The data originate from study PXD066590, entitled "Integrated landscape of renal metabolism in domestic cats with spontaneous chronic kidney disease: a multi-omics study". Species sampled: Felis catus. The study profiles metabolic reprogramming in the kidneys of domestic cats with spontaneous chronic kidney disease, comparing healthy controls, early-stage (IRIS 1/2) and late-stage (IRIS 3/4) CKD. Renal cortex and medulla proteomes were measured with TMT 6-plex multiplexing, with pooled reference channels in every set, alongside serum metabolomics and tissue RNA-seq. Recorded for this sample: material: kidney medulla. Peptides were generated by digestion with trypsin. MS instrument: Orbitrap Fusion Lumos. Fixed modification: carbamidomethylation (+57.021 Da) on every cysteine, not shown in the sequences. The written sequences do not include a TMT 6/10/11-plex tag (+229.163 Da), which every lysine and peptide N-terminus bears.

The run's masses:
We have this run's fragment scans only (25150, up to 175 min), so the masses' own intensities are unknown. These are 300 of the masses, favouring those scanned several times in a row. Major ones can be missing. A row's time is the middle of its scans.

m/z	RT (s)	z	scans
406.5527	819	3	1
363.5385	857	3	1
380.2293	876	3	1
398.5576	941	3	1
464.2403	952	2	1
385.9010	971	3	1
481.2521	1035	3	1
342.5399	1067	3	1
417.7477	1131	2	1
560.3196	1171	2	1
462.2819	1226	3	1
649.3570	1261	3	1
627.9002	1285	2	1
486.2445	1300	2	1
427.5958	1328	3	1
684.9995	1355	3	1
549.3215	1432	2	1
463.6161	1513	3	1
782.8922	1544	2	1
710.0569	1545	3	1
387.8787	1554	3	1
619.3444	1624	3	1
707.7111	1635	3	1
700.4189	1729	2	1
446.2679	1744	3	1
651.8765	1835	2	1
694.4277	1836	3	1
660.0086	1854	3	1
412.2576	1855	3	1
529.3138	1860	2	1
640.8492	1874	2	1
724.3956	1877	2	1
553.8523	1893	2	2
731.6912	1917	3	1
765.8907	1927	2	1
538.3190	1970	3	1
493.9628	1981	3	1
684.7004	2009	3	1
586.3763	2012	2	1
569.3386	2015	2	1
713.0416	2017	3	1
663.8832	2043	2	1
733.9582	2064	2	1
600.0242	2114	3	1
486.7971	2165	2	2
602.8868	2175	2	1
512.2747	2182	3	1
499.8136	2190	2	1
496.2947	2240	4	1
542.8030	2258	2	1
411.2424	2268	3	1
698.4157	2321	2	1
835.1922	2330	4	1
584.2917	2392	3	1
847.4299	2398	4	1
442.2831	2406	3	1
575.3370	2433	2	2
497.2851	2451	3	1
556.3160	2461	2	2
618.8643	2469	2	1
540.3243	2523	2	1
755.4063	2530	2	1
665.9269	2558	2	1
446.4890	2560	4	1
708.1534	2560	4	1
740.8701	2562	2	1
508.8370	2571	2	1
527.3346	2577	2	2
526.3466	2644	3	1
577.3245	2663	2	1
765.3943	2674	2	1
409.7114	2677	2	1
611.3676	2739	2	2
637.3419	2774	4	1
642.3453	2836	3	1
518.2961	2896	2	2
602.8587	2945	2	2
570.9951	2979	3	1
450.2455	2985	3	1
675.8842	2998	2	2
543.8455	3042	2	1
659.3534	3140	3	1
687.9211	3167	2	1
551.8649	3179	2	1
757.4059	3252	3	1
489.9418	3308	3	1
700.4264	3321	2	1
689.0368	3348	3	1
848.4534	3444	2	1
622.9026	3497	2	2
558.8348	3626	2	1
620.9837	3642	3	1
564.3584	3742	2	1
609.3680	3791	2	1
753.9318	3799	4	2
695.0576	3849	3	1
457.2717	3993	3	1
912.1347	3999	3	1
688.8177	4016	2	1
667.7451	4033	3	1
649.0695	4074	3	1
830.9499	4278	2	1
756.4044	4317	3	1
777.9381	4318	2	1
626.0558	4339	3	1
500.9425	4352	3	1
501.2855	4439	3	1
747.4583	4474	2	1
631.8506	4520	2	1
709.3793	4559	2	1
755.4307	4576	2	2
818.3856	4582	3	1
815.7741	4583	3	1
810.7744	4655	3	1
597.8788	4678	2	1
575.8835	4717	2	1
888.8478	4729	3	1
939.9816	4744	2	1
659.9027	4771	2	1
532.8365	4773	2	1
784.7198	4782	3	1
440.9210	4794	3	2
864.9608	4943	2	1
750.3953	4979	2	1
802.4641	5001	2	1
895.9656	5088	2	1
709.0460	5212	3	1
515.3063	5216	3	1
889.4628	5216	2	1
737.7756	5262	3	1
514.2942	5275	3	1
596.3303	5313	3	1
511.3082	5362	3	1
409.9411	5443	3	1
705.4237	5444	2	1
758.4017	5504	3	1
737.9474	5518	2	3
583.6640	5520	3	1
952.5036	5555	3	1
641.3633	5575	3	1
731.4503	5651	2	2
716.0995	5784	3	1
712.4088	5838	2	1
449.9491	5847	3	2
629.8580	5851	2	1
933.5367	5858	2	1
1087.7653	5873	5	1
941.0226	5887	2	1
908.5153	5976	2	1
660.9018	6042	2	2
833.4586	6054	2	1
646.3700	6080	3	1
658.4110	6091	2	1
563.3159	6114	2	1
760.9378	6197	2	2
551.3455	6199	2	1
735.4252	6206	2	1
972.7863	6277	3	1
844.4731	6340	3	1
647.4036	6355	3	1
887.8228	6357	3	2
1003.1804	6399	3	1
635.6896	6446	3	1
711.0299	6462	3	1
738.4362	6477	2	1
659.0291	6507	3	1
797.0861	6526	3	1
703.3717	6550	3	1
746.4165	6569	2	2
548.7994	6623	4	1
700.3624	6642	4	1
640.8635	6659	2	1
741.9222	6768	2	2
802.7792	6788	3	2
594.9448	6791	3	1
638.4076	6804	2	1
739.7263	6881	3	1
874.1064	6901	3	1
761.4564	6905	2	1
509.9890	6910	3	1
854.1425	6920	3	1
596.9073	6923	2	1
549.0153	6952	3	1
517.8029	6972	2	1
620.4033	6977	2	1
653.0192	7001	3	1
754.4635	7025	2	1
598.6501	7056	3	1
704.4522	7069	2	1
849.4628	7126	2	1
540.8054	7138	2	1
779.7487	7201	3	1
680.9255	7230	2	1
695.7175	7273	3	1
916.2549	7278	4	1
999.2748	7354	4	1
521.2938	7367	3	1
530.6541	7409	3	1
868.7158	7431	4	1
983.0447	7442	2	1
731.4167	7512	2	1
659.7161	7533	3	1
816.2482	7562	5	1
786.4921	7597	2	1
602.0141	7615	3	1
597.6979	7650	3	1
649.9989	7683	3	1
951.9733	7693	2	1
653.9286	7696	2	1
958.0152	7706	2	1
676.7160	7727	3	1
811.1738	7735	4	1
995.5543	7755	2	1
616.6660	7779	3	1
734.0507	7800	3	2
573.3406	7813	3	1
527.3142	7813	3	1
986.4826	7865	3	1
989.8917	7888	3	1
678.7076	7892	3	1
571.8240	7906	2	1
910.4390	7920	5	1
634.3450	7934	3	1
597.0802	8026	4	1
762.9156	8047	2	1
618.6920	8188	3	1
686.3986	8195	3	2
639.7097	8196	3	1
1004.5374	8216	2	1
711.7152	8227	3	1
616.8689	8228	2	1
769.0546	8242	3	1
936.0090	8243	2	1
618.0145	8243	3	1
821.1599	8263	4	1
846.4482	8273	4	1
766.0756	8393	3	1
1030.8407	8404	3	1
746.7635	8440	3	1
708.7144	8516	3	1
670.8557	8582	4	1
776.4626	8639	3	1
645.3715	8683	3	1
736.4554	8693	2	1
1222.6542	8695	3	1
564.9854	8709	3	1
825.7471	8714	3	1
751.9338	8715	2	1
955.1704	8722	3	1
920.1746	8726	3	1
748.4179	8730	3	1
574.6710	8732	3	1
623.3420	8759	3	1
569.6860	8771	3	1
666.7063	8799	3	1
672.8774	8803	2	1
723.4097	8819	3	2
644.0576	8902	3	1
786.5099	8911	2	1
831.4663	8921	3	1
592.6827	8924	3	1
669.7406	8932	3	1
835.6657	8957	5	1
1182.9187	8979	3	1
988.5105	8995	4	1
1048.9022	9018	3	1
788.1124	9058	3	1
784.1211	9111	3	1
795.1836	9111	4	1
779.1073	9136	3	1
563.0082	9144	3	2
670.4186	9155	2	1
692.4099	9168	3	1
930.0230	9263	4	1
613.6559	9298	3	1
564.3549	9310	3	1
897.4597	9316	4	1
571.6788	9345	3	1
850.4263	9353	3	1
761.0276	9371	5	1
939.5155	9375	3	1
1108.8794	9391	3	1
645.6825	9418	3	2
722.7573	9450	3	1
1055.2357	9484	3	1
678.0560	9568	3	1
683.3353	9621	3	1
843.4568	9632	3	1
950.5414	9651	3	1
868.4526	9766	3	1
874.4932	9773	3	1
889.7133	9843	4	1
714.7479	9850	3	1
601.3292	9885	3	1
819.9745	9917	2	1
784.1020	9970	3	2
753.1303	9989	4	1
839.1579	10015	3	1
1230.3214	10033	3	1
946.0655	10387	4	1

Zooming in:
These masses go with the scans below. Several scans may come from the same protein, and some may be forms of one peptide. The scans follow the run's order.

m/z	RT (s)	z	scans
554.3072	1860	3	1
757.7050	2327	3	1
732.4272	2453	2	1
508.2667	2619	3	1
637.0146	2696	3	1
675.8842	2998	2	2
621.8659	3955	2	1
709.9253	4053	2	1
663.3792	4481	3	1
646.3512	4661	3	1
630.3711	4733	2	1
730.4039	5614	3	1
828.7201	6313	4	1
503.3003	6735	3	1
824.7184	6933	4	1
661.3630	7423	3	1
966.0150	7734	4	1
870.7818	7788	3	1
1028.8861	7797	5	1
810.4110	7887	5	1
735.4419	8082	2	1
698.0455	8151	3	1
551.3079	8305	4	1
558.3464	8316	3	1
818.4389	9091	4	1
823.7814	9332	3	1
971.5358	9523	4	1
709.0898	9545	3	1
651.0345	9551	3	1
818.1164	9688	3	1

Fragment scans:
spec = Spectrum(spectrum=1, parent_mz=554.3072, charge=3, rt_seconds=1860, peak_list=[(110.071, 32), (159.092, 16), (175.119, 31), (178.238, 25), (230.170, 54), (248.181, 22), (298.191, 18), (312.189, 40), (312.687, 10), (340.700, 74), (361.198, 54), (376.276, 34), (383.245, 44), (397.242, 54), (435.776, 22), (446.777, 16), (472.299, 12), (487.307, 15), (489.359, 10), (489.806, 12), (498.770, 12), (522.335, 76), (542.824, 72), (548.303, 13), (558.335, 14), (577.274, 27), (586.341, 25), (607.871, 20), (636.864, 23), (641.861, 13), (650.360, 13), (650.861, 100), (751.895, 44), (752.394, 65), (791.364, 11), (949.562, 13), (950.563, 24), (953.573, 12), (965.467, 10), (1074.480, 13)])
Best match: KGPEVDSEWR
Reliability: 99%
Next best: none
Protein: Eukaryotic translation initiation factor 3 subunit A (EIF3A, A0ABI7WQT7)
Ion assignments: 159.09 Imm-W; 175.12 y1; 230.17 intact tag; 361.20 y2; 435.78 b4²⁺; 542.82 b6²⁺; 548.30 precursor-H2O³⁺; 577.27 y4; 586.34 b7²⁺; 641.86 b8-H2O²⁺; 650.86 b8²⁺; 791.36 y6; 1074.48 y9

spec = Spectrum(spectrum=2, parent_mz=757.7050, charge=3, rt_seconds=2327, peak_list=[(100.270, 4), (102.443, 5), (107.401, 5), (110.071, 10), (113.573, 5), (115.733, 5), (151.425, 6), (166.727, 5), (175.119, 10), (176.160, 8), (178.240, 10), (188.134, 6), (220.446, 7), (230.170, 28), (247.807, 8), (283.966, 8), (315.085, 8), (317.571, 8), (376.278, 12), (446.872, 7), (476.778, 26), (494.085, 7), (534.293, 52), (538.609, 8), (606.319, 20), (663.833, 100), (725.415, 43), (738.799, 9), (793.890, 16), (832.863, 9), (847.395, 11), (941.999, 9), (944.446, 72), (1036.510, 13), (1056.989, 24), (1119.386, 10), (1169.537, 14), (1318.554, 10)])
Best match: KYSDDSGDPYFTSSSR as its M+1 isotope
Reliability: 90%
Next best: none
Protein: ADP-ribosylation factor GTPase-activating protein 3 (ARFGAP3, A0ABI7Y6S8)
Ion assignments: 175.12 y1; 230.17 intact tag; 476.78 b4²⁺; 534.29 b5²⁺; 606.32 b7²⁺; 663.83 b8²⁺; 793.89 b10²⁺; 847.40 y7; 944.45 y8; 1318.55 y12

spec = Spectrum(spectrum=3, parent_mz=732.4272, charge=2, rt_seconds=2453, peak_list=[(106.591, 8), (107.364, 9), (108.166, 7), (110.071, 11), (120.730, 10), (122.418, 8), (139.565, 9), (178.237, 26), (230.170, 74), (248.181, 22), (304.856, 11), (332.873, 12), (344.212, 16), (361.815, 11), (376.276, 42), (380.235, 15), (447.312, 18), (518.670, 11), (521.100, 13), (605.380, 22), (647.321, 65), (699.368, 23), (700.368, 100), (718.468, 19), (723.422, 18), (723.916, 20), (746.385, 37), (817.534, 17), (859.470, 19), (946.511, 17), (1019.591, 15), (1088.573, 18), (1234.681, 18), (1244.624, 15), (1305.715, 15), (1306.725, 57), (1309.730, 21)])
Best match: NTSDVISAAK
Reliability: 99%
Next best: none
Protein: Catenin alpha 1 (CTNNA1, A0ABI7ZCV9)
Ion assignments: 230.17 intact tag; 344.21 b1; 376.28 y1; 447.31 y2; 605.38 y4; 647.32 b4; 718.47 y5; 723.42 precursor-H2O²⁺; 723.92 precursor-NH3²⁺; 746.39 b5; 817.53 y6; 859.47 b6; 946.51 b7; 1019.59 y8; 1088.57 b9

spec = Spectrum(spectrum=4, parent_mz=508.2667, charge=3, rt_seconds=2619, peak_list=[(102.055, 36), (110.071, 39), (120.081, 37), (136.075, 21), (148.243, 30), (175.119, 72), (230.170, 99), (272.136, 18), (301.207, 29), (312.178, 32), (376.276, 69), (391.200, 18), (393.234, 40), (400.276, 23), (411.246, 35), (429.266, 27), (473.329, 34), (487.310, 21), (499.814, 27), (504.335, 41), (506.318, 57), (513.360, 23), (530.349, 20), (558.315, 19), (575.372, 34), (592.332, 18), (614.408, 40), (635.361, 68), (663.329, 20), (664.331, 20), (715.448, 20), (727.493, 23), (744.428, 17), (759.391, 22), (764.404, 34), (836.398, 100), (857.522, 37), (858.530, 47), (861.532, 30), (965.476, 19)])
Best match: YLEESNFVHR
Reliability: 99%
Next best: none
Protein: Tyrosine-protein kinase (SYK, A0ABI7WW40)
Ion assignments: 102.06 Imm-E; 110.07 Imm-H; 120.08 Imm-F; 136.08 Imm-Y; 175.12 y1; 230.17 intact tag; 312.18 y2; 393.23 b1; 411.25 y3; 506.32 b2; 558.32 y4; 635.36 b3; 759.39 y6; 764.40 b4; 965.48 b6

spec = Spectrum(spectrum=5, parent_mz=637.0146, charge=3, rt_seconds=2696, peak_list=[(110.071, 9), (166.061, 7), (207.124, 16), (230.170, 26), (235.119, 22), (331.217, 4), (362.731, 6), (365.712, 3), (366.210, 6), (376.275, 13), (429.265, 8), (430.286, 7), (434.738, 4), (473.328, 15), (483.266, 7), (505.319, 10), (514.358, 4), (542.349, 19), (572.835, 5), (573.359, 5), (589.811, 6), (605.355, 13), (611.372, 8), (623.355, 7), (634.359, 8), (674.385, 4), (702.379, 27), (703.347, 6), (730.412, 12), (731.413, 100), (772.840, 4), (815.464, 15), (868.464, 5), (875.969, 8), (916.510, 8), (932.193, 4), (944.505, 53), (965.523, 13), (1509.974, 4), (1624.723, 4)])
Best match: AAGICLEPHPEEK
Reliability: 99%
Next best: none
Protein: Calcium uptake protein 1, mitochondrial (MICU1, A0ABI7YG25)
Ion assignments: 110.07 Imm-H; 207.12 int. PH-CO; 230.17 intact tag; 235.12 int. PH; 366.21 y4²⁺; 376.28 y1; 429.27 b3; 434.74 y5²⁺; 483.27 y6²⁺; 505.32 y2; 514.36 a4; 542.35 b4; 589.81 b9²⁺; 634.36 y3; 674.39 a5; 702.38 b5; 731.41 y4; 815.46 b6; 868.46 y5; 916.51 a7; 944.51 b7; 965.52 y6

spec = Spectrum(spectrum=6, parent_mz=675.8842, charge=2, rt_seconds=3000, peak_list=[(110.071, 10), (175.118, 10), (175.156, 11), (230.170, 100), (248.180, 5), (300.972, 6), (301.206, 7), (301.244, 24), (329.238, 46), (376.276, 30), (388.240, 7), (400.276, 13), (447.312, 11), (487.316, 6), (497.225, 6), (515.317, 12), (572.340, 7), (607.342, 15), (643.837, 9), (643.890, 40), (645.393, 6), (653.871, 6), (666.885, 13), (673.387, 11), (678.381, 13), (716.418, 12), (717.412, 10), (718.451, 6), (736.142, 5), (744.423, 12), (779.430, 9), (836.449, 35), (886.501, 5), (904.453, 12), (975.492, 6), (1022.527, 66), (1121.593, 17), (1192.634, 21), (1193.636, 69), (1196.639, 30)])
Best match: VWGTACAK
Reliability: 99%
Next best: none
Protein: 3'-phosphoadenosine 5'-phosphosulfate synthase 2 (PAPSS2, A0ABI7WD07)
Ion assignments: 230.17 intact tag; 301.24 a1; 329.24 b1; 376.28 y1; 447.31 y2; 515.32 b2; 572.34 b3; 607.34 y3; 645.39 a4; 673.39 b4; 678.38 y4; 744.42 b5; 779.43 y5; 836.45 y6; 904.45 b6; 975.49 b7; 1022.53 y7

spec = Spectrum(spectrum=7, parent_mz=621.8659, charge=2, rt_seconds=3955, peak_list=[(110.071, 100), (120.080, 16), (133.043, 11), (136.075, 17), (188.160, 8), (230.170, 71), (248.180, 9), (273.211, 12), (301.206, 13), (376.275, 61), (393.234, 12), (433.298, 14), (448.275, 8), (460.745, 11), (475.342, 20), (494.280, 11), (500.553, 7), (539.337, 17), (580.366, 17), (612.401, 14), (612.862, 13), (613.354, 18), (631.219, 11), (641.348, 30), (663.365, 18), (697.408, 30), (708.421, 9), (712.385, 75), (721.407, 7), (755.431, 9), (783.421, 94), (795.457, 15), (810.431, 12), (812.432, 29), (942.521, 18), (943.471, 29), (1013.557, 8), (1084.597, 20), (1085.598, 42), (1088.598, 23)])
Best match: AFSQFGK
Reliability: 99%
Next best: none
Protein: Synaptotagmin binding cytoplasmic RNA interacting protein (SYNCRIP, A0ABI7Y5X3)
Ion assignments: 120.08 Imm-F; 230.17 intact tag; 273.21 a1; 301.21 b1; 376.28 y1; 433.30 y2; 448.28 b2; 580.37 y3; 612.86 precursor-H2O²⁺; 613.35 precursor-NH3²⁺; 663.37 b4; 708.42 y4; 795.46 y5; 810.43 b5; 942.52 y6
Apparently also in the isolation window: YTFAAHMDGTYK, charge 3, m/z 621.65; its peaks: 494.28 b2; 539.34 y2; 641.35 b3; 697.41 y4; 712.39 b4; 783.42 b5; 812.43 y5; 943.47 y6

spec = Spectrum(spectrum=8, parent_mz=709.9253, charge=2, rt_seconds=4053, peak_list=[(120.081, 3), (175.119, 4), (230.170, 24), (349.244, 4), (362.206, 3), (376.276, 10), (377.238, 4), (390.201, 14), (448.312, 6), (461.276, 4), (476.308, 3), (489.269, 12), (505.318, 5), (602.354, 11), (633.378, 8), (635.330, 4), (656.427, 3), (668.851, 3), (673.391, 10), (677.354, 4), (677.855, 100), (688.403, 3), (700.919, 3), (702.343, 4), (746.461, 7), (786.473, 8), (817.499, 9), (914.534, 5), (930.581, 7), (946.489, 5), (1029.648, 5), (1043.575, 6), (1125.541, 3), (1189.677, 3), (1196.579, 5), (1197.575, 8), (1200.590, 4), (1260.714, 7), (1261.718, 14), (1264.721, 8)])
Best match: CVIALQEK
Reliability: 99%
Next best: none
Protein: Catenin alpha 1 (CTNNA1, A0ABI7ZCV9)
Ion assignments: 230.17 intact tag; 362.21 a1; 376.28 y1; 390.20 b1; 461.28 a2; 489.27 b2; 505.32 y2; 602.35 b3; 633.38 y3; 673.39 b4; 700.92 precursor-H2O²⁺; 746.46 y4; 786.47 b5; 817.50 y5; 914.53 b6; 930.58 y6; 1029.65 y7; 1043.58 b7

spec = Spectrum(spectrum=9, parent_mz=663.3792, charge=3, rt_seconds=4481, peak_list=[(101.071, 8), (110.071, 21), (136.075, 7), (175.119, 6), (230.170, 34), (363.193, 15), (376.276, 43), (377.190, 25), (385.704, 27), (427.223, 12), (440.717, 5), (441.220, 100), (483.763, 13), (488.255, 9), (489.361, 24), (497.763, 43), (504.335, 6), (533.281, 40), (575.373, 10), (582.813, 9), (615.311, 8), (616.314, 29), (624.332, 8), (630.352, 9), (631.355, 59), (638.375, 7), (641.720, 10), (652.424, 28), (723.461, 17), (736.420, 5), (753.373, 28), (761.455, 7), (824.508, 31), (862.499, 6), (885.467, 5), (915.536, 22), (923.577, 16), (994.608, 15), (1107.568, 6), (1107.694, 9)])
Best match: EEQHQLAVTAYLK
Reliability: 99%
Next best: none
Protein: Eukaryotic translation initiation factor 3 subunit A (EIF3A, A0ABI7WQT7)
Ion assignments: 101.07 Imm-Q; 110.07 Imm-H; 136.08 Imm-Y; 230.17 intact tag; 376.28 y1; 377.19 b4²⁺; 441.22 b5²⁺; 488.26 b2; 489.36 y2; 497.76 b6²⁺; 533.28 b7²⁺; 582.81 b8²⁺; 616.31 b3; 624.33 b9-H2O²⁺; 652.42 y3; 723.46 y4; 753.37 b4; 824.51 y5; 923.58 y6; 994.61 y7; 1107.69 y8
Apparently also in the isolation window: QVGQENQLTWAQK, charge 3, m/z 663.37; its peaks: 504.34 y2; 575.37 y3; 761.46 y4; 862.50 y5; 885.47 b6

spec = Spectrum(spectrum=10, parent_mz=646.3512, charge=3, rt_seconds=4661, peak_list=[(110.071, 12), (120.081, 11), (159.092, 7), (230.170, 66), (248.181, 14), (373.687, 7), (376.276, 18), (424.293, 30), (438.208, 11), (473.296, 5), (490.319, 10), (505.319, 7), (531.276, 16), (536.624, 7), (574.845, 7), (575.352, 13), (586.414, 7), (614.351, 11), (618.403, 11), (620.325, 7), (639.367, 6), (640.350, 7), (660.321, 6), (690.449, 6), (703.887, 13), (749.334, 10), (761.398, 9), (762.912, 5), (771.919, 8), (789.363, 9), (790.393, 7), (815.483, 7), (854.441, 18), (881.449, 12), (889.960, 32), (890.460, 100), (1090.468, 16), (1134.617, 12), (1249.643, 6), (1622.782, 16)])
Best match: WDEEWDKNK
Reliability: 99%
Next best: none
Protein: ENTH domain-containing protein (CLINT1, A0ABI7WVI9)
Ion assignments: 159.09 Imm-W; 230.17 intact tag; 376.28 y1; 424.29 y3²⁺; 473.30 y2-NH3; 490.32 y2; 531.28 b2; 574.85 y5²⁺; 639.37 y6²⁺; 640.35 precursor-H2O³⁺; 660.32 b3; 703.89 y7²⁺; 761.40 y8²⁺; 789.36 b4; 1090.47 b6

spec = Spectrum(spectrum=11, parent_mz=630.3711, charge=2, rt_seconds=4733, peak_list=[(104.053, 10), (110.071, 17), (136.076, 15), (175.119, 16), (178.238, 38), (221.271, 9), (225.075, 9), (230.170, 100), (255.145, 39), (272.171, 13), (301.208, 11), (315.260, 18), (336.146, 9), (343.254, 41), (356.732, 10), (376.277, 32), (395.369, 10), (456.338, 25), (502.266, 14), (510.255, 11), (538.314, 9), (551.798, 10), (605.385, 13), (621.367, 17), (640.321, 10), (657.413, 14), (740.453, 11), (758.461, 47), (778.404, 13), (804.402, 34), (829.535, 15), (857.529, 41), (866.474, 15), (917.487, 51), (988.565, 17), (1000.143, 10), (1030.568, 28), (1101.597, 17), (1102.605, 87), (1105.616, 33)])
Best match: LLSNTVMPR
Reliability: 99%
Next best: none
Protein: Catenin alpha 1 (CTNNA1, A0ABI7ZCV9)
Ion assignments: 104.05 Imm-M; 175.12 y1; 230.17 intact tag; 255.15 y2-NH3; 272.17 y2; 315.26 a1; 343.25 b1; 456.34 b2; 621.37 precursor-H2O²⁺; 657.41 b4; 740.45 b5-H2O; 758.46 b5; 804.40 y7; 829.54 a6; 857.53 b6; 917.49 y8; 988.57 b7

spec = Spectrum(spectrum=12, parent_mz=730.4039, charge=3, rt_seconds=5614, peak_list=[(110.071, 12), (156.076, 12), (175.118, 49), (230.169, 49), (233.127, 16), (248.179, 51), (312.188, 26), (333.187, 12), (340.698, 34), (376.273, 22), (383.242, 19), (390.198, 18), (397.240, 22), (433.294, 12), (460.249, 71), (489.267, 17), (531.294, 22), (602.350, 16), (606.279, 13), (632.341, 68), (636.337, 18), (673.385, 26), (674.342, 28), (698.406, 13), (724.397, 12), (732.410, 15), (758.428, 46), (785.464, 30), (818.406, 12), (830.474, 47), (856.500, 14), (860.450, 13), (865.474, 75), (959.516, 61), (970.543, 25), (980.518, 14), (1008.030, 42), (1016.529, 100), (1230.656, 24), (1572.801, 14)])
Relative to scan 8, the neutral mass is about 770.35 Da heavier. The peaks in common include that scan's b1, b2, b3 and b4.
Best match: CVIALQEKDVDGLDR
Reliability: 99%
Next best: none
Protein: Catenin alpha 1 (CTNNA1, A0ABI7ZCV9)
Ion assignments: 175.12 y1; 230.17 intact tag; 390.20 b1; 460.25 y4; 489.27 b2; 602.35 b3; 673.39 b4; 674.34 y6; 724.40 precursor-H2O³⁺; 758.43 b9²⁺; 865.47 b11²⁺

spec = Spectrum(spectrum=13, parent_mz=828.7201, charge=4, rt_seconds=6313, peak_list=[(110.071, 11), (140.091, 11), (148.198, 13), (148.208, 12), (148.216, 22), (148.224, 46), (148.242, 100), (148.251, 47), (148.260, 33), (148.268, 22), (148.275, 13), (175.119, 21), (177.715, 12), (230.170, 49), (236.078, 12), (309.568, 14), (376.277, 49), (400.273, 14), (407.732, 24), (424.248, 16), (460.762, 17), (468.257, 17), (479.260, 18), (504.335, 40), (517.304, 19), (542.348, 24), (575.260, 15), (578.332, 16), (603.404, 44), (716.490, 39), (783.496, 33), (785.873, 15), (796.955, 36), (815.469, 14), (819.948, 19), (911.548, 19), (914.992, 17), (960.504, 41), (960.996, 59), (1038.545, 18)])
Best match: AVAAASGGAGDAM(+15.99)ETGKPGPVQVVLVQK
Reliability: 90%
Next best: none
Protein: GB1/RHD3-type G domain-containing protein (ATL3, A0ABI8AGG4)
Ion assignments: 230.17 intact tag; 376.28 y1; 400.27 b2; 479.26 int. PGPVQ; 504.34 y2; 542.35 b4; 578.33 int. PGPVQV; 603.40 y3; 716.49 y4; 960.50 b17²⁺

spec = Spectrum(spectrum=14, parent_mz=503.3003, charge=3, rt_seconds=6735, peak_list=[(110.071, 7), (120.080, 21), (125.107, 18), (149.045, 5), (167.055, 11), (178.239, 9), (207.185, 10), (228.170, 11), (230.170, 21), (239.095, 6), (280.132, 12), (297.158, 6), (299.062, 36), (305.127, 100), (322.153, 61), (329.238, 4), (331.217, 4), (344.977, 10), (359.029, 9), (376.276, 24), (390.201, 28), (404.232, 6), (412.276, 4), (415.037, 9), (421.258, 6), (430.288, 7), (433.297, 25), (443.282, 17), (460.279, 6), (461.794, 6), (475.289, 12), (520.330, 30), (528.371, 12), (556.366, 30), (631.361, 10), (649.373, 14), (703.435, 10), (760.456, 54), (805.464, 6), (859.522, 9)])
Best match: VNIFGVESGK
Reliability: 99%
Next best: none
Protein: Superkiller complex protein 8 (WDR61, A0ABI7Z344)
Ion assignments: 120.08 Imm-F; 230.17 intact tag; 329.24 b1; 376.28 y1; 433.30 y2; 443.28 b2; 520.33 y3; 528.37 a3; 556.37 b3; 631.36 y4-H2O; 649.37 y4; 703.44 b4; 760.46 b5; 805.46 y6; 859.52 b6

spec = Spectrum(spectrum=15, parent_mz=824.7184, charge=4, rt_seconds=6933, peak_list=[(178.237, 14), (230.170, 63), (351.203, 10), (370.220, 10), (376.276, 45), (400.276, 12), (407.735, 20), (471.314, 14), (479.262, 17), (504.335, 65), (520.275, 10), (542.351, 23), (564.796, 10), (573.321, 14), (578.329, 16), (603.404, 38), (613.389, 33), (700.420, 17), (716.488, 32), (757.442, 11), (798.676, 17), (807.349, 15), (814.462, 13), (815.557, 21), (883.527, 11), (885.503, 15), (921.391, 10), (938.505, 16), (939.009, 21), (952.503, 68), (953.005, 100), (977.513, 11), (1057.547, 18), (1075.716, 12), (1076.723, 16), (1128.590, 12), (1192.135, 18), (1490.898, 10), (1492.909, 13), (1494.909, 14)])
Relative to scan 13, this peptide measures about 16.01 Da lighter. Recurring here: that scan's b2, b4, y1, y2, y3 and y4. Moved by the same mass, divided by the ion's charge: that scan's b17²⁺ to 952.50.
Best match: AVAAASGGAGDAMETGKPGPVQVVLVQK
Reliability: 99%
Next best: none
Protein: GB1/RHD3-type G domain-containing protein (ATL3, A0ABI8AGG4)
Ion assignments: 230.17 intact tag; 351.20 int. PGPV; 376.28 y1; 400.28 b2; 471.31 b3; 479.26 int. PGPVQ; 504.34 y2; 542.35 b4; 578.33 int. PGPVQV; 603.40 y3; 613.39 b5; 700.42 b6; 716.49 y4; 757.44 b7; 814.46 b8; 815.56 y5; 885.50 b9; 952.50 b17²⁺; 953.01 b17²⁺ isotope; 1057.55 b11; 1128.59 b12

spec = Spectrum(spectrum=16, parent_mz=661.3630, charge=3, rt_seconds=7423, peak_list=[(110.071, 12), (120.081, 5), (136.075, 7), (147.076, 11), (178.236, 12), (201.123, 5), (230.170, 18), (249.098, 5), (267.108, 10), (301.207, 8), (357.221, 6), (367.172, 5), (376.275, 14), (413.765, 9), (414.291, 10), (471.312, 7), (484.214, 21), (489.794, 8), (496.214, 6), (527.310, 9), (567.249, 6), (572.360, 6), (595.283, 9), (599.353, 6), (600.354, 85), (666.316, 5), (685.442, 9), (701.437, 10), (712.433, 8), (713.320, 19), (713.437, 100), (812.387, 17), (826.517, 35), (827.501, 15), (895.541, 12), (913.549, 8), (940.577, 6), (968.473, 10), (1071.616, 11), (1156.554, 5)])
Best match: AIGELLSTGVVTQHEAQ
Reliability: 99%
Next best: none
Protein: Succinyl-CoA:glutarate-CoA transferase (SUGCT, A0ABI7XEL0)
Ion assignments: 110.07 Imm-H; 147.08 y1; 201.12 int. LS; 230.17 intact tag; 249.10 int. HE-H2O; 267.11 int. HE; 301.21 b1; 367.17 int. TQH; 414.29 b2; 471.31 b3; 484.21 y4; 496.21 int. TQHE; 572.36 a4; 600.35 b4; 685.44 a5; 713.32 y6; 713.44 b5; 812.39 y7; 826.52 b6; 895.54 b7-H2O; 913.55 b7; 968.47 y9; 1071.62 b9; 1156.55 y11

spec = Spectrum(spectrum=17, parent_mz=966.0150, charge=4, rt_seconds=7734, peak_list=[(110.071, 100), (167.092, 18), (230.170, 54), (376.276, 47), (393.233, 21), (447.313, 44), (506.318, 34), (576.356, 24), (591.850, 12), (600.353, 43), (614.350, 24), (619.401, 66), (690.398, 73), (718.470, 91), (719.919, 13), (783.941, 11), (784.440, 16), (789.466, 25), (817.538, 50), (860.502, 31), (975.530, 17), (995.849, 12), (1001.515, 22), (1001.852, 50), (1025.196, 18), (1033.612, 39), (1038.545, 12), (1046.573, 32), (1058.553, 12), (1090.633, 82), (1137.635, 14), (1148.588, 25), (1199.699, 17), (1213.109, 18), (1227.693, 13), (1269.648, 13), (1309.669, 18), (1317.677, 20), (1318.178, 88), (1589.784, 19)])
Best match: YLIVVTDGHPLEGYKEPCGGLEDAVNEAK
Reliability: 99%
Next best: none
Protein: VWFA domain-containing protein (COL6A1, A0ABI8AFY4)
Ion assignments: 110.07 Imm-H; 230.17 intact tag; 376.28 y1; 393.23 b1; 447.31 y2; 506.32 b2; 576.36 y3; 614.35 b9²⁺; 619.40 b3; 690.40 y4; 718.47 b4; 783.94 b12²⁺; 784.44 b12²⁺ isotope; 789.47 y5; 817.54 b5; 860.50 y6; 975.53 y7; 1033.61 b7; 1090.63 b8; 1199.70 a9; 1227.69 b9; 1317.68 y20²⁺

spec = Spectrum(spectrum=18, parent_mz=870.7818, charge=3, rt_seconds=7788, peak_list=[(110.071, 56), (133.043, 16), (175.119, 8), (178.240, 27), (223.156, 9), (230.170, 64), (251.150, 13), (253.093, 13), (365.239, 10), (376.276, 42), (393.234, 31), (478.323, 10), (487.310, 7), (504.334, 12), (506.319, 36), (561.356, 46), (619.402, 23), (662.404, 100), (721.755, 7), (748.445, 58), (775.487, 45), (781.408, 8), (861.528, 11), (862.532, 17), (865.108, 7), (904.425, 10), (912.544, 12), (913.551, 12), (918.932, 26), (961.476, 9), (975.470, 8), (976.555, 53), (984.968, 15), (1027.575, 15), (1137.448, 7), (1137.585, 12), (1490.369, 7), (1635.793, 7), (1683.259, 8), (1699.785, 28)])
Best match: YILELDCCSSLDHLTGQK
Reliability: 99%
Next best: none
Protein: Raftlin, lipid raft linker 1 (RFTN1, A0ABI7YLI6)
Ion assignments: 110.07 Imm-H; 133.04 Imm-C(cam); 223.16 int. HL-CO; 230.17 intact tag; 251.15 int. HL; 253.09 int. DH; 365.24 a1; 376.28 y1; 393.23 b1; 478.32 a2; 487.31 y2-NH3; 504.33 y2; 506.32 b2; 561.36 y3; 619.40 b3; 662.40 y4; 748.45 b4; 775.49 y5; 861.53 b5; 865.11 precursor-NH3³⁺; 912.54 y6; 913.55 y6 isotope; 976.56 b6; 1027.58 y7

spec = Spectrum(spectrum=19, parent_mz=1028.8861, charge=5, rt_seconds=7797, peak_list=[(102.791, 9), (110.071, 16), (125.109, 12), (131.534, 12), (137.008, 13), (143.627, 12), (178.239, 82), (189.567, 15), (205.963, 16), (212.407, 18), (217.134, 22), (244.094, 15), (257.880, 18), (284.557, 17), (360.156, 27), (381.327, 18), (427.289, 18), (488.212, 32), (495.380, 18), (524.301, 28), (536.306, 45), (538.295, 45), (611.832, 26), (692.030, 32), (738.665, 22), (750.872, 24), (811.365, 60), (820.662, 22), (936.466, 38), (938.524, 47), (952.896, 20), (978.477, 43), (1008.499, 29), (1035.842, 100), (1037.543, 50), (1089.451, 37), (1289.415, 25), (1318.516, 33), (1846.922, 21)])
Best match: GVSLTNHHFYDESKPFTCLDGSATIPFDQVNDDYCDCK
Reliability: 90%
Next best: none
Protein: Glucosidase 2 subunit beta (PRKCSH, A0ABI7ZR54)
Ion assignments: 110.07 Imm-H; 244.09 int. DQ; 360.16 int. PFD; 488.21 int. PFDQ; 536.31 y2; 538.30 b8²⁺; 611.83 b9²⁺; 692.03 b14³⁺; 750.87 b11²⁺; 811.37 y4; 936.47 b20³⁺; 938.52 b7; 952.90 y13²⁺; 1037.54 b14²⁺; 1089.45 y6; 1318.52 y8

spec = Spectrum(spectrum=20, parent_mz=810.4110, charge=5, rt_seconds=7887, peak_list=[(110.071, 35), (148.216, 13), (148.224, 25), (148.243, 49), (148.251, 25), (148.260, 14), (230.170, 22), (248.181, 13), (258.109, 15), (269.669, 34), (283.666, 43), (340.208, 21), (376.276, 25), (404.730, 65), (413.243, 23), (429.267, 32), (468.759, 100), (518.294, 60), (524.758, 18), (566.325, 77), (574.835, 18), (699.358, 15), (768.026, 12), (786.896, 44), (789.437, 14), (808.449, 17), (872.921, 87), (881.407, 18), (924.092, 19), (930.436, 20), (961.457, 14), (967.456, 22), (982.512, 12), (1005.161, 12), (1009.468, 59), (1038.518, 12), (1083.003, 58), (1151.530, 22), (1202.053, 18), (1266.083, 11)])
Best match: AQHLEQVLLQQQTHFGTN(+0.98)GDKCPSEFCLFR
Reliability: 98%
Next best: none
Protein: Lactotransferrin (LTF, A0ABI7ZH21)
Ion assignments: 110.07 Imm-H; 230.17 intact tag; 258.11 int. EQ; 283.67 b3²⁺; 340.21 b4²⁺; 404.73 b5²⁺; 429.27 b2; 468.76 b6²⁺; 518.29 b7²⁺; 566.33 b3; 574.84 b8²⁺; 768.03 y17³⁺; 786.90 y10²⁺; 808.45 b5; 872.92 y12²⁺; 930.44 y13²⁺; 967.46 y22³⁺; 1005.16 y23³⁺; 1009.47 y15²⁺; 1083.00 y16²⁺; 1151.53 y17²⁺; 1202.05 y18²⁺; 1266.08 y19²⁺

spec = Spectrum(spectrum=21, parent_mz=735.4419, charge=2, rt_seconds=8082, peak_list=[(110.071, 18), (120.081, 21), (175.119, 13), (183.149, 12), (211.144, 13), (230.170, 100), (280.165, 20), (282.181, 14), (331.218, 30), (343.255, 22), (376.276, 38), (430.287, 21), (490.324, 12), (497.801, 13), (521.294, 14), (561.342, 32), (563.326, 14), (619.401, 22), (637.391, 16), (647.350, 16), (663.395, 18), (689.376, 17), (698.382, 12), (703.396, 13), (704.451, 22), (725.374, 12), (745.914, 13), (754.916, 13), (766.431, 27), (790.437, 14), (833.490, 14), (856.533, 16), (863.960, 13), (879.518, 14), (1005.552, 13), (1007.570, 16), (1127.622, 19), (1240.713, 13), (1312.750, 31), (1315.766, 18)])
Best match: LFFEIQSK
Reliability: 99%
Next best: none
Protein: Optineurin (OPTN, A0ABI7XJT6)
Ion assignments: 120.08 Imm-F; 230.17 intact tag; 343.26 b1; 376.28 y1; 490.32 b2; 637.39 b3; 704.45 y4; 766.43 b4; 833.49 y5; 879.52 b5; 1007.57 b6; 1127.62 y7

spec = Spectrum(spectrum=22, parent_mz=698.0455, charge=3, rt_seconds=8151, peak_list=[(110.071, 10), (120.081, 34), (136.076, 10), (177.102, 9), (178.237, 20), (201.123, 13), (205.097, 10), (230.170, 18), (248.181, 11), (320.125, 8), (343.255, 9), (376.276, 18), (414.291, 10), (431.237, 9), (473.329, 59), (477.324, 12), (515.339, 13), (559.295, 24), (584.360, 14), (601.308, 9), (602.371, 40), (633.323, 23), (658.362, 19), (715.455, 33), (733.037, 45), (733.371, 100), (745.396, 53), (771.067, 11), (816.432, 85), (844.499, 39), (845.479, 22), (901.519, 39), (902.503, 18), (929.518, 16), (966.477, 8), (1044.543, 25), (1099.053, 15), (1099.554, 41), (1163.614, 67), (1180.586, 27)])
Best match: LATSLEGFDIASVQQQR
Reliability: 99%
Next best: none
Protein: Perilipin (PLIN3, A0ABI8AS21)
Ion assignments: 120.08 Imm-F; 177.10 int. GF-CO; 201.12 int. SL; 205.10 int. GF; 230.17 intact tag; 320.13 int. GFD; 343.26 b1; 414.29 b2; 431.24 y3; 515.34 b3; 559.30 y4; 584.36 b4-H2O; 602.37 b4; 658.36 y5; 715.46 b5; 745.40 y6; 816.43 y7; 844.50 b6; 901.52 b7; 929.52 y8; 1044.54 y9; 1163.61 b9
Apparently also in the isolation window: GMNTLVGYDLVPEPK, charge 3, m/z 697.72; its peaks: 376.28 y1; 473.33 y2; 633.32 b4; 845.48 b6; 902.50 b7; 1180.59 b9

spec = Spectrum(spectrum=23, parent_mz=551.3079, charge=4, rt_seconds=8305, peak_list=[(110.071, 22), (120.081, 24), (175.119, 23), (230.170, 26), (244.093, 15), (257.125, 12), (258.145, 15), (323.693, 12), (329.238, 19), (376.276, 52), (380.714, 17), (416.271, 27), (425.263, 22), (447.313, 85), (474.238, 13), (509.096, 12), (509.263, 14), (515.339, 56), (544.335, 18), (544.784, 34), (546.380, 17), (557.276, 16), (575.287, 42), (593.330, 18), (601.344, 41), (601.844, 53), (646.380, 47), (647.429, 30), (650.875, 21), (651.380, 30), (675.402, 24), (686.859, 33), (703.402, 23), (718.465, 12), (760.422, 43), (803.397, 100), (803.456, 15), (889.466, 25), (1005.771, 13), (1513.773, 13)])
Best match: DETLDVVN(+0.98)GLLQHILHR
Reliability: 90%
Next best: none
Protein: 5'-nucleotidase (NT5C3A, A0ABI8A2J0)
Ion assignments: 110.07 Imm-H; 175.12 y1; 230.17 intact tag; 425.26 y3; 474.24 b2; 557.28 b3-H2O; 575.29 b3; 601.34 y10²⁺; 601.84 y10²⁺ isotope; 650.88 y11²⁺; 651.38 y11²⁺ isotope; 675.40 y5; 803.40 b5; 803.46 y6; 889.47 b14²⁺

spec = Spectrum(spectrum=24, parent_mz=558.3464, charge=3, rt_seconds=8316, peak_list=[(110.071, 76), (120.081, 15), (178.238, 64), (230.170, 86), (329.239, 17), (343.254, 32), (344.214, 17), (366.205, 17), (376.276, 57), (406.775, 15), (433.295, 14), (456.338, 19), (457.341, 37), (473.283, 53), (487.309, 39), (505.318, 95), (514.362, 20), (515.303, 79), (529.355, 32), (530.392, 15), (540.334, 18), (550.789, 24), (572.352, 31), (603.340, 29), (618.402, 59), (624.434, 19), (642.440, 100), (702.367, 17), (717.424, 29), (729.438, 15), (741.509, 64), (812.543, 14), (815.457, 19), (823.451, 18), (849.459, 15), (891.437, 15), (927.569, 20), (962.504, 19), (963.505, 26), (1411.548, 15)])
Best match: LVSIVADQLEK
Reliability: 99%
Next best: none
Protein: UDP-N-acetylglucosamine--peptide N-acetylglucosaminyltransferase 110 kDa subunit (OGT, A0ABI7X0A3)
Ion assignments: 230.17 intact tag; 343.25 b1; 376.28 y1; 487.31 y2-H2O; 505.32 y2; 529.36 b3; 618.40 y3; 624.43 b4-H2O; 642.44 b4; 729.44 y4-NH3; 741.51 b5; 812.54 b6; 927.57 b7

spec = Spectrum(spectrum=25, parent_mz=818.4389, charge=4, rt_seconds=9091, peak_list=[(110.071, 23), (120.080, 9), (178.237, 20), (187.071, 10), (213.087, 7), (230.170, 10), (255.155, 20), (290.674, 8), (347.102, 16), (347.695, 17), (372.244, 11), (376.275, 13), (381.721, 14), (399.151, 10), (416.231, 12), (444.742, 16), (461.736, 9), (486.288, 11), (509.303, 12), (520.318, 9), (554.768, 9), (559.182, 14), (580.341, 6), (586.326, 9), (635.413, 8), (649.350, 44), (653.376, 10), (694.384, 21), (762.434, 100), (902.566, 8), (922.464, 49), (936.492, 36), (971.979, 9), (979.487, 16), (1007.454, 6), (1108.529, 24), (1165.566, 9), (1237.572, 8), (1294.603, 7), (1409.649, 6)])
Best match: AAHANPPTLLLPVAHMLEGGDPADFAFLR
Reliability: 90%
Next best: none
Protein: Mannosyl-oligosaccharide glucosidase (MOGS, A0ABI7Y258)
Ion assignments: 110.07 Imm-H; 120.08 Imm-F; 187.07 int. EG; 213.09 int. DP; 230.17 intact tag; 255.16 b3²⁺; 290.67 b4²⁺; 347.70 b5²⁺; 372.24 b2; 399.15 int. DPAD; 444.74 b7²⁺; 509.30 b3; 554.77 y10²⁺; 580.34 b4; 635.41 int. PPTLLL; 649.35 int. PVAHML; 653.38 y5; 694.38 b5; 936.49 y8; 971.98 y18²⁺; 1165.57 y11; 1294.60 y12

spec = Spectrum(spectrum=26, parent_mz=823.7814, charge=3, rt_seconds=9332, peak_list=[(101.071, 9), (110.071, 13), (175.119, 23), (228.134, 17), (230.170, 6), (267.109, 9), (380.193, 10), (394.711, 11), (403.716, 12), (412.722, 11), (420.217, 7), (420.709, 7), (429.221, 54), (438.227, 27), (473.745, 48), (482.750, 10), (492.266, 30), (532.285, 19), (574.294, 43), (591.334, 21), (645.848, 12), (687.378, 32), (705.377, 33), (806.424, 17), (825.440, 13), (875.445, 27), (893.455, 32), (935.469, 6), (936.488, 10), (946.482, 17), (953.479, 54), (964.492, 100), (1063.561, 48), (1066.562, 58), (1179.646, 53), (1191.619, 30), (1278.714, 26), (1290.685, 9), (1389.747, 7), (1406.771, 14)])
Best match: FDVNTSAVQVLIEHIGNLDR
Reliability: 99%
Next best: none
Protein: Clathrin heavy chain (CLTC, A0ABI7Z5T9)
Ion assignments: 101.07 Imm-Q; 110.07 Imm-H; 175.12 y1; 228.13 int. VQ; 230.17 intact tag; 267.11 int. EH; 380.19 int. IEH; 403.72 y7-H2O²⁺; 412.72 y7²⁺; 492.27 b2; 574.29 y5; 591.33 b3; 687.38 y6; 705.38 b4; 806.42 b5; 875.45 b6-H2O; 893.46 b6; 935.47 y8-H2O; 946.48 b7-H2O; 953.48 y8; 964.49 b7; 1063.56 b8; 1066.56 y9; 1179.65 y10; 1191.62 b9; 1278.71 y11; 1290.69 b10; 1389.75 y12-NH3; 1406.77 y12

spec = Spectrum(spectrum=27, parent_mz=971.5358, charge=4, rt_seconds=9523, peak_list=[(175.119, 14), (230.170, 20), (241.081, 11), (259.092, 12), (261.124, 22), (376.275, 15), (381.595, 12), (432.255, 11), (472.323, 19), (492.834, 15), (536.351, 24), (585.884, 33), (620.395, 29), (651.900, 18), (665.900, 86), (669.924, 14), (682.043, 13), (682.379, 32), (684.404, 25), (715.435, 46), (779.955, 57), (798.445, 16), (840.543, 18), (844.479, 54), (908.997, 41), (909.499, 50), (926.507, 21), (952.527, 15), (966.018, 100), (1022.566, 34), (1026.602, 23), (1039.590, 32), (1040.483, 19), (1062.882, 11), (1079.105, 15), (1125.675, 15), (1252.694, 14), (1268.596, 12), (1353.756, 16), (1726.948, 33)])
Best match: KGQVLSVCVEEENIIPYITNVLQNPDLALR
Reliability: 99%
Next best: none
Protein: Clathrin heavy chain (CLTC, A0ABI7Z5T9)
Ion assignments: 175.12 y1; 230.17 intact tag; 241.08 int. EE-H2O; 259.09 int. EE; 261.12 int. PY; 472.32 y4; 492.83 b5²⁺; 536.35 b6²⁺; 585.88 b7²⁺; 665.90 b8²⁺; 684.40 y6; 715.44 b9²⁺; 779.96 b10²⁺; 798.45 y7; 844.48 b11²⁺; 909.00 b12²⁺; 909.50 b12²⁺ isotope; 926.51 y8; 966.02 b13²⁺; 1022.57 b14²⁺; 1039.59 y9; 1079.11 b15²⁺; 1252.69 y11; 1353.76 y12; 1726.95 y15

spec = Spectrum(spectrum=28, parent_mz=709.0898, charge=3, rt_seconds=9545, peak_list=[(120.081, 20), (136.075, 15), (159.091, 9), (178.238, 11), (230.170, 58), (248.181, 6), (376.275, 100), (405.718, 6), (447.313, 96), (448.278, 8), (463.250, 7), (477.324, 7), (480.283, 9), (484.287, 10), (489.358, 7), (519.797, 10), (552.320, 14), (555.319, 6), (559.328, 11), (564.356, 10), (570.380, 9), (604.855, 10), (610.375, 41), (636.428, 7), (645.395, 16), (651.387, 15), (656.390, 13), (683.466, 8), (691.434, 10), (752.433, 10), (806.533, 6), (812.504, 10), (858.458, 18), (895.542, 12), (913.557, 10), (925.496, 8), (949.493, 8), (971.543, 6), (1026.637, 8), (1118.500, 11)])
Best match: QLVLETLYALTSSTK
Reliability: 99%
Next best: none
Protein: J domain-containing protein (DNAJC13, A0ABI8A840)
Ion assignments: 136.08 Imm-Y; 230.17 intact tag; 376.28 y1; 477.32 y2; 552.32 y13³⁺; 564.36 y3; 570.38 b3; 651.39 y4; 683.47 b4; 752.43 y5; 812.50 b5; 895.54 b6-H2O; 913.56 b6; 1026.64 b7

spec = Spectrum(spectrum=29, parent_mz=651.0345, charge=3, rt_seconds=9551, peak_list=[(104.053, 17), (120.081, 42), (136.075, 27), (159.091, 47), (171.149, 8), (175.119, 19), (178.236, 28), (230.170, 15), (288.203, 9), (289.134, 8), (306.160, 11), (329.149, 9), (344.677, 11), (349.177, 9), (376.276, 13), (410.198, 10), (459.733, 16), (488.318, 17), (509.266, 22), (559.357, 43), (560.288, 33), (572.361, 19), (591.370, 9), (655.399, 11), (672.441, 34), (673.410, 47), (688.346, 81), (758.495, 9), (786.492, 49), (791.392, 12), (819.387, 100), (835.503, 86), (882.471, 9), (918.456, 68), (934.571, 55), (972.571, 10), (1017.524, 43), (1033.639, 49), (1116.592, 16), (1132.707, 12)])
Best match: TNDQMVVVYLASLIR
Reliability: 99%
Next best: none
Protein: MPN domain-containing protein (PSMD7, A0ABI7WB74)
Ion assignments: 104.05 Imm-M; 136.08 Imm-Y; 175.12 y1; 230.17 intact tag; 288.20 y2; 488.32 y4; 559.36 y5; 560.29 b3; 672.44 y6; 688.35 b4; 791.39 a5; 819.39 b5; 835.50 y7; 918.46 b6; 934.57 y8; 1017.52 b7; 1033.64 y9; 1116.59 b8; 1132.71 y10

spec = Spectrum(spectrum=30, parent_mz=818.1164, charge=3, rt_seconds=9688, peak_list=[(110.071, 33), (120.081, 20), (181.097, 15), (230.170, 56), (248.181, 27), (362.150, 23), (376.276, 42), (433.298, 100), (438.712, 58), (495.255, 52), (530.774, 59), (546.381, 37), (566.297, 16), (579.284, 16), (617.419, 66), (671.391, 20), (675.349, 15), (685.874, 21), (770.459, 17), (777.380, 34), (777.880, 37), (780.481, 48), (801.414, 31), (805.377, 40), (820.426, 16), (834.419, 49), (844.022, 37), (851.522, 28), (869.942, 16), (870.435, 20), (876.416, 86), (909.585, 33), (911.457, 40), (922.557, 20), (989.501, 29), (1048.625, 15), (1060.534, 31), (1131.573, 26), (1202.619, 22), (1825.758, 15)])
Best match: MSMPEALAAATINAAYALGK
Reliability: 99%
Next best: none
Protein: Probable imidazolonepropionase (AMDHD1, A0ABI7XUB9)
Ion assignments: 230.17 intact tag; 376.28 y1; 433.30 y2; 546.38 y3; 579.28 b3; 617.42 y4; 777.38 a5; 780.48 y5; 805.38 b5; 851.52 y6; 876.42 b6; 922.56 y7; 989.50 b7; 1060.53 b8; 1131.57 b9; 1202.62 b10

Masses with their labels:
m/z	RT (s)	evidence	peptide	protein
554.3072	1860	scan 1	KGPEVDSEWR	EIF3A
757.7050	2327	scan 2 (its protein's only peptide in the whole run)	KYSDDSGDPYFTSSSR as its M+1 isotope	ARFGAP3 (rests on one peptide)
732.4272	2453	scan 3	NTSDVISAAK	CTNNA1
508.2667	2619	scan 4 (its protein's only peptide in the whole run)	YLEESNFVHR	SYK (rests on one peptide)
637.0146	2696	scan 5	AAGICLEPHPEEK	MICU1
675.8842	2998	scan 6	VWGTACAK	PAPSS2
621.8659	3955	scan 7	AFSQFGK	SYNCRIP
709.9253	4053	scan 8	CVIALQEK	CTNNA1
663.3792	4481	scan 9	EEQHQLAVTAYLK	EIF3A
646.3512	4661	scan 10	WDEEWDKNK	CLINT1
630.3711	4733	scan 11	LLSNTVMPR	CTNNA1
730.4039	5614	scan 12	CVIALQEKDVDGLDR	CTNNA1
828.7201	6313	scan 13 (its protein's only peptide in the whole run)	AVAAASGGAGDAM(+15.99)ETGKPGPVQVVLVQK	ATL3 (rests on one peptide)
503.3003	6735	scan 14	VNIFGVESGK	WDR61
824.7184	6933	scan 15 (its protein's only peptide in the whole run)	AVAAASGGAGDAMETGKPGPVQVVLVQK	ATL3 (rests on one peptide)
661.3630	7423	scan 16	AIGELLSTGVVTQHEAQ	SUGCT
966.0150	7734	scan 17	YLIVVTDGHPLEGYKEPCGGLEDAVNEAK	COL6A1
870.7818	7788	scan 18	YILELDCCSSLDHLTGQK	RFTN1
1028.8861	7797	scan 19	GVSLTNHHFYDESKPFTCLDGSATIPFDQVNDDYCDCK	PRKCSH
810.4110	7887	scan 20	AQHLEQVLLQQQTHFGTN(+0.98)GDKCPSEFCLFR	LTF
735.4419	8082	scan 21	LFFEIQSK	OPTN
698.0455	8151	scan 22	LATSLEGFDIASVQQQR	PLIN3
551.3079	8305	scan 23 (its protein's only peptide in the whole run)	DETLDVVN(+0.98)GLLQHILHR	NT5C3A (rests on one peptide)
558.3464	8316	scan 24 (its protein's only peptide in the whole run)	LVSIVADQLEK	OGT (rests on one peptide)
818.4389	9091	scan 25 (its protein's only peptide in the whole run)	AAHANPPTLLLPVAHMLEGGDPADFAFLR	MOGS (rests on one peptide)
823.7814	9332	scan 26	FDVNTSAVQVLIEHIGNLDR	CLTC
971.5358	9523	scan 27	KGQVLSVCVEEENIIPYITNVLQNPDLALR	CLTC
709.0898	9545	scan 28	QLVLETLYALTSSTK	DNAJC13
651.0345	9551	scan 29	TNDQMVVVYLASLIR	PSMD7
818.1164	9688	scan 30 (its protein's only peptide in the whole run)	MSMPEALAAATINAAYALGK	AMDHD1 (rests on one peptide)

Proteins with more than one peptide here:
- Scans 1 and 9: 2 peptides of Eukaryotic translation initiation factor 3 subunit A (EIF3A, A0ABI7WQT7). These scans cover residues 547-559 and 901-910 of its 1376 residues.
- Scans 3, 8, 11 and 12: 4 peptides of Catenin alpha 1 (CTNNA1, A0ABI7ZCV9). These scans cover residues 548-562, 600-608 and 760-769 of its 928 residues.
- Scans 26 and 27: 2 peptides of Clathrin heavy chain (CLTC, A0ABI7Z5T9). These scans cover residues 321-350 and 1075-1094 of its 1682 residues.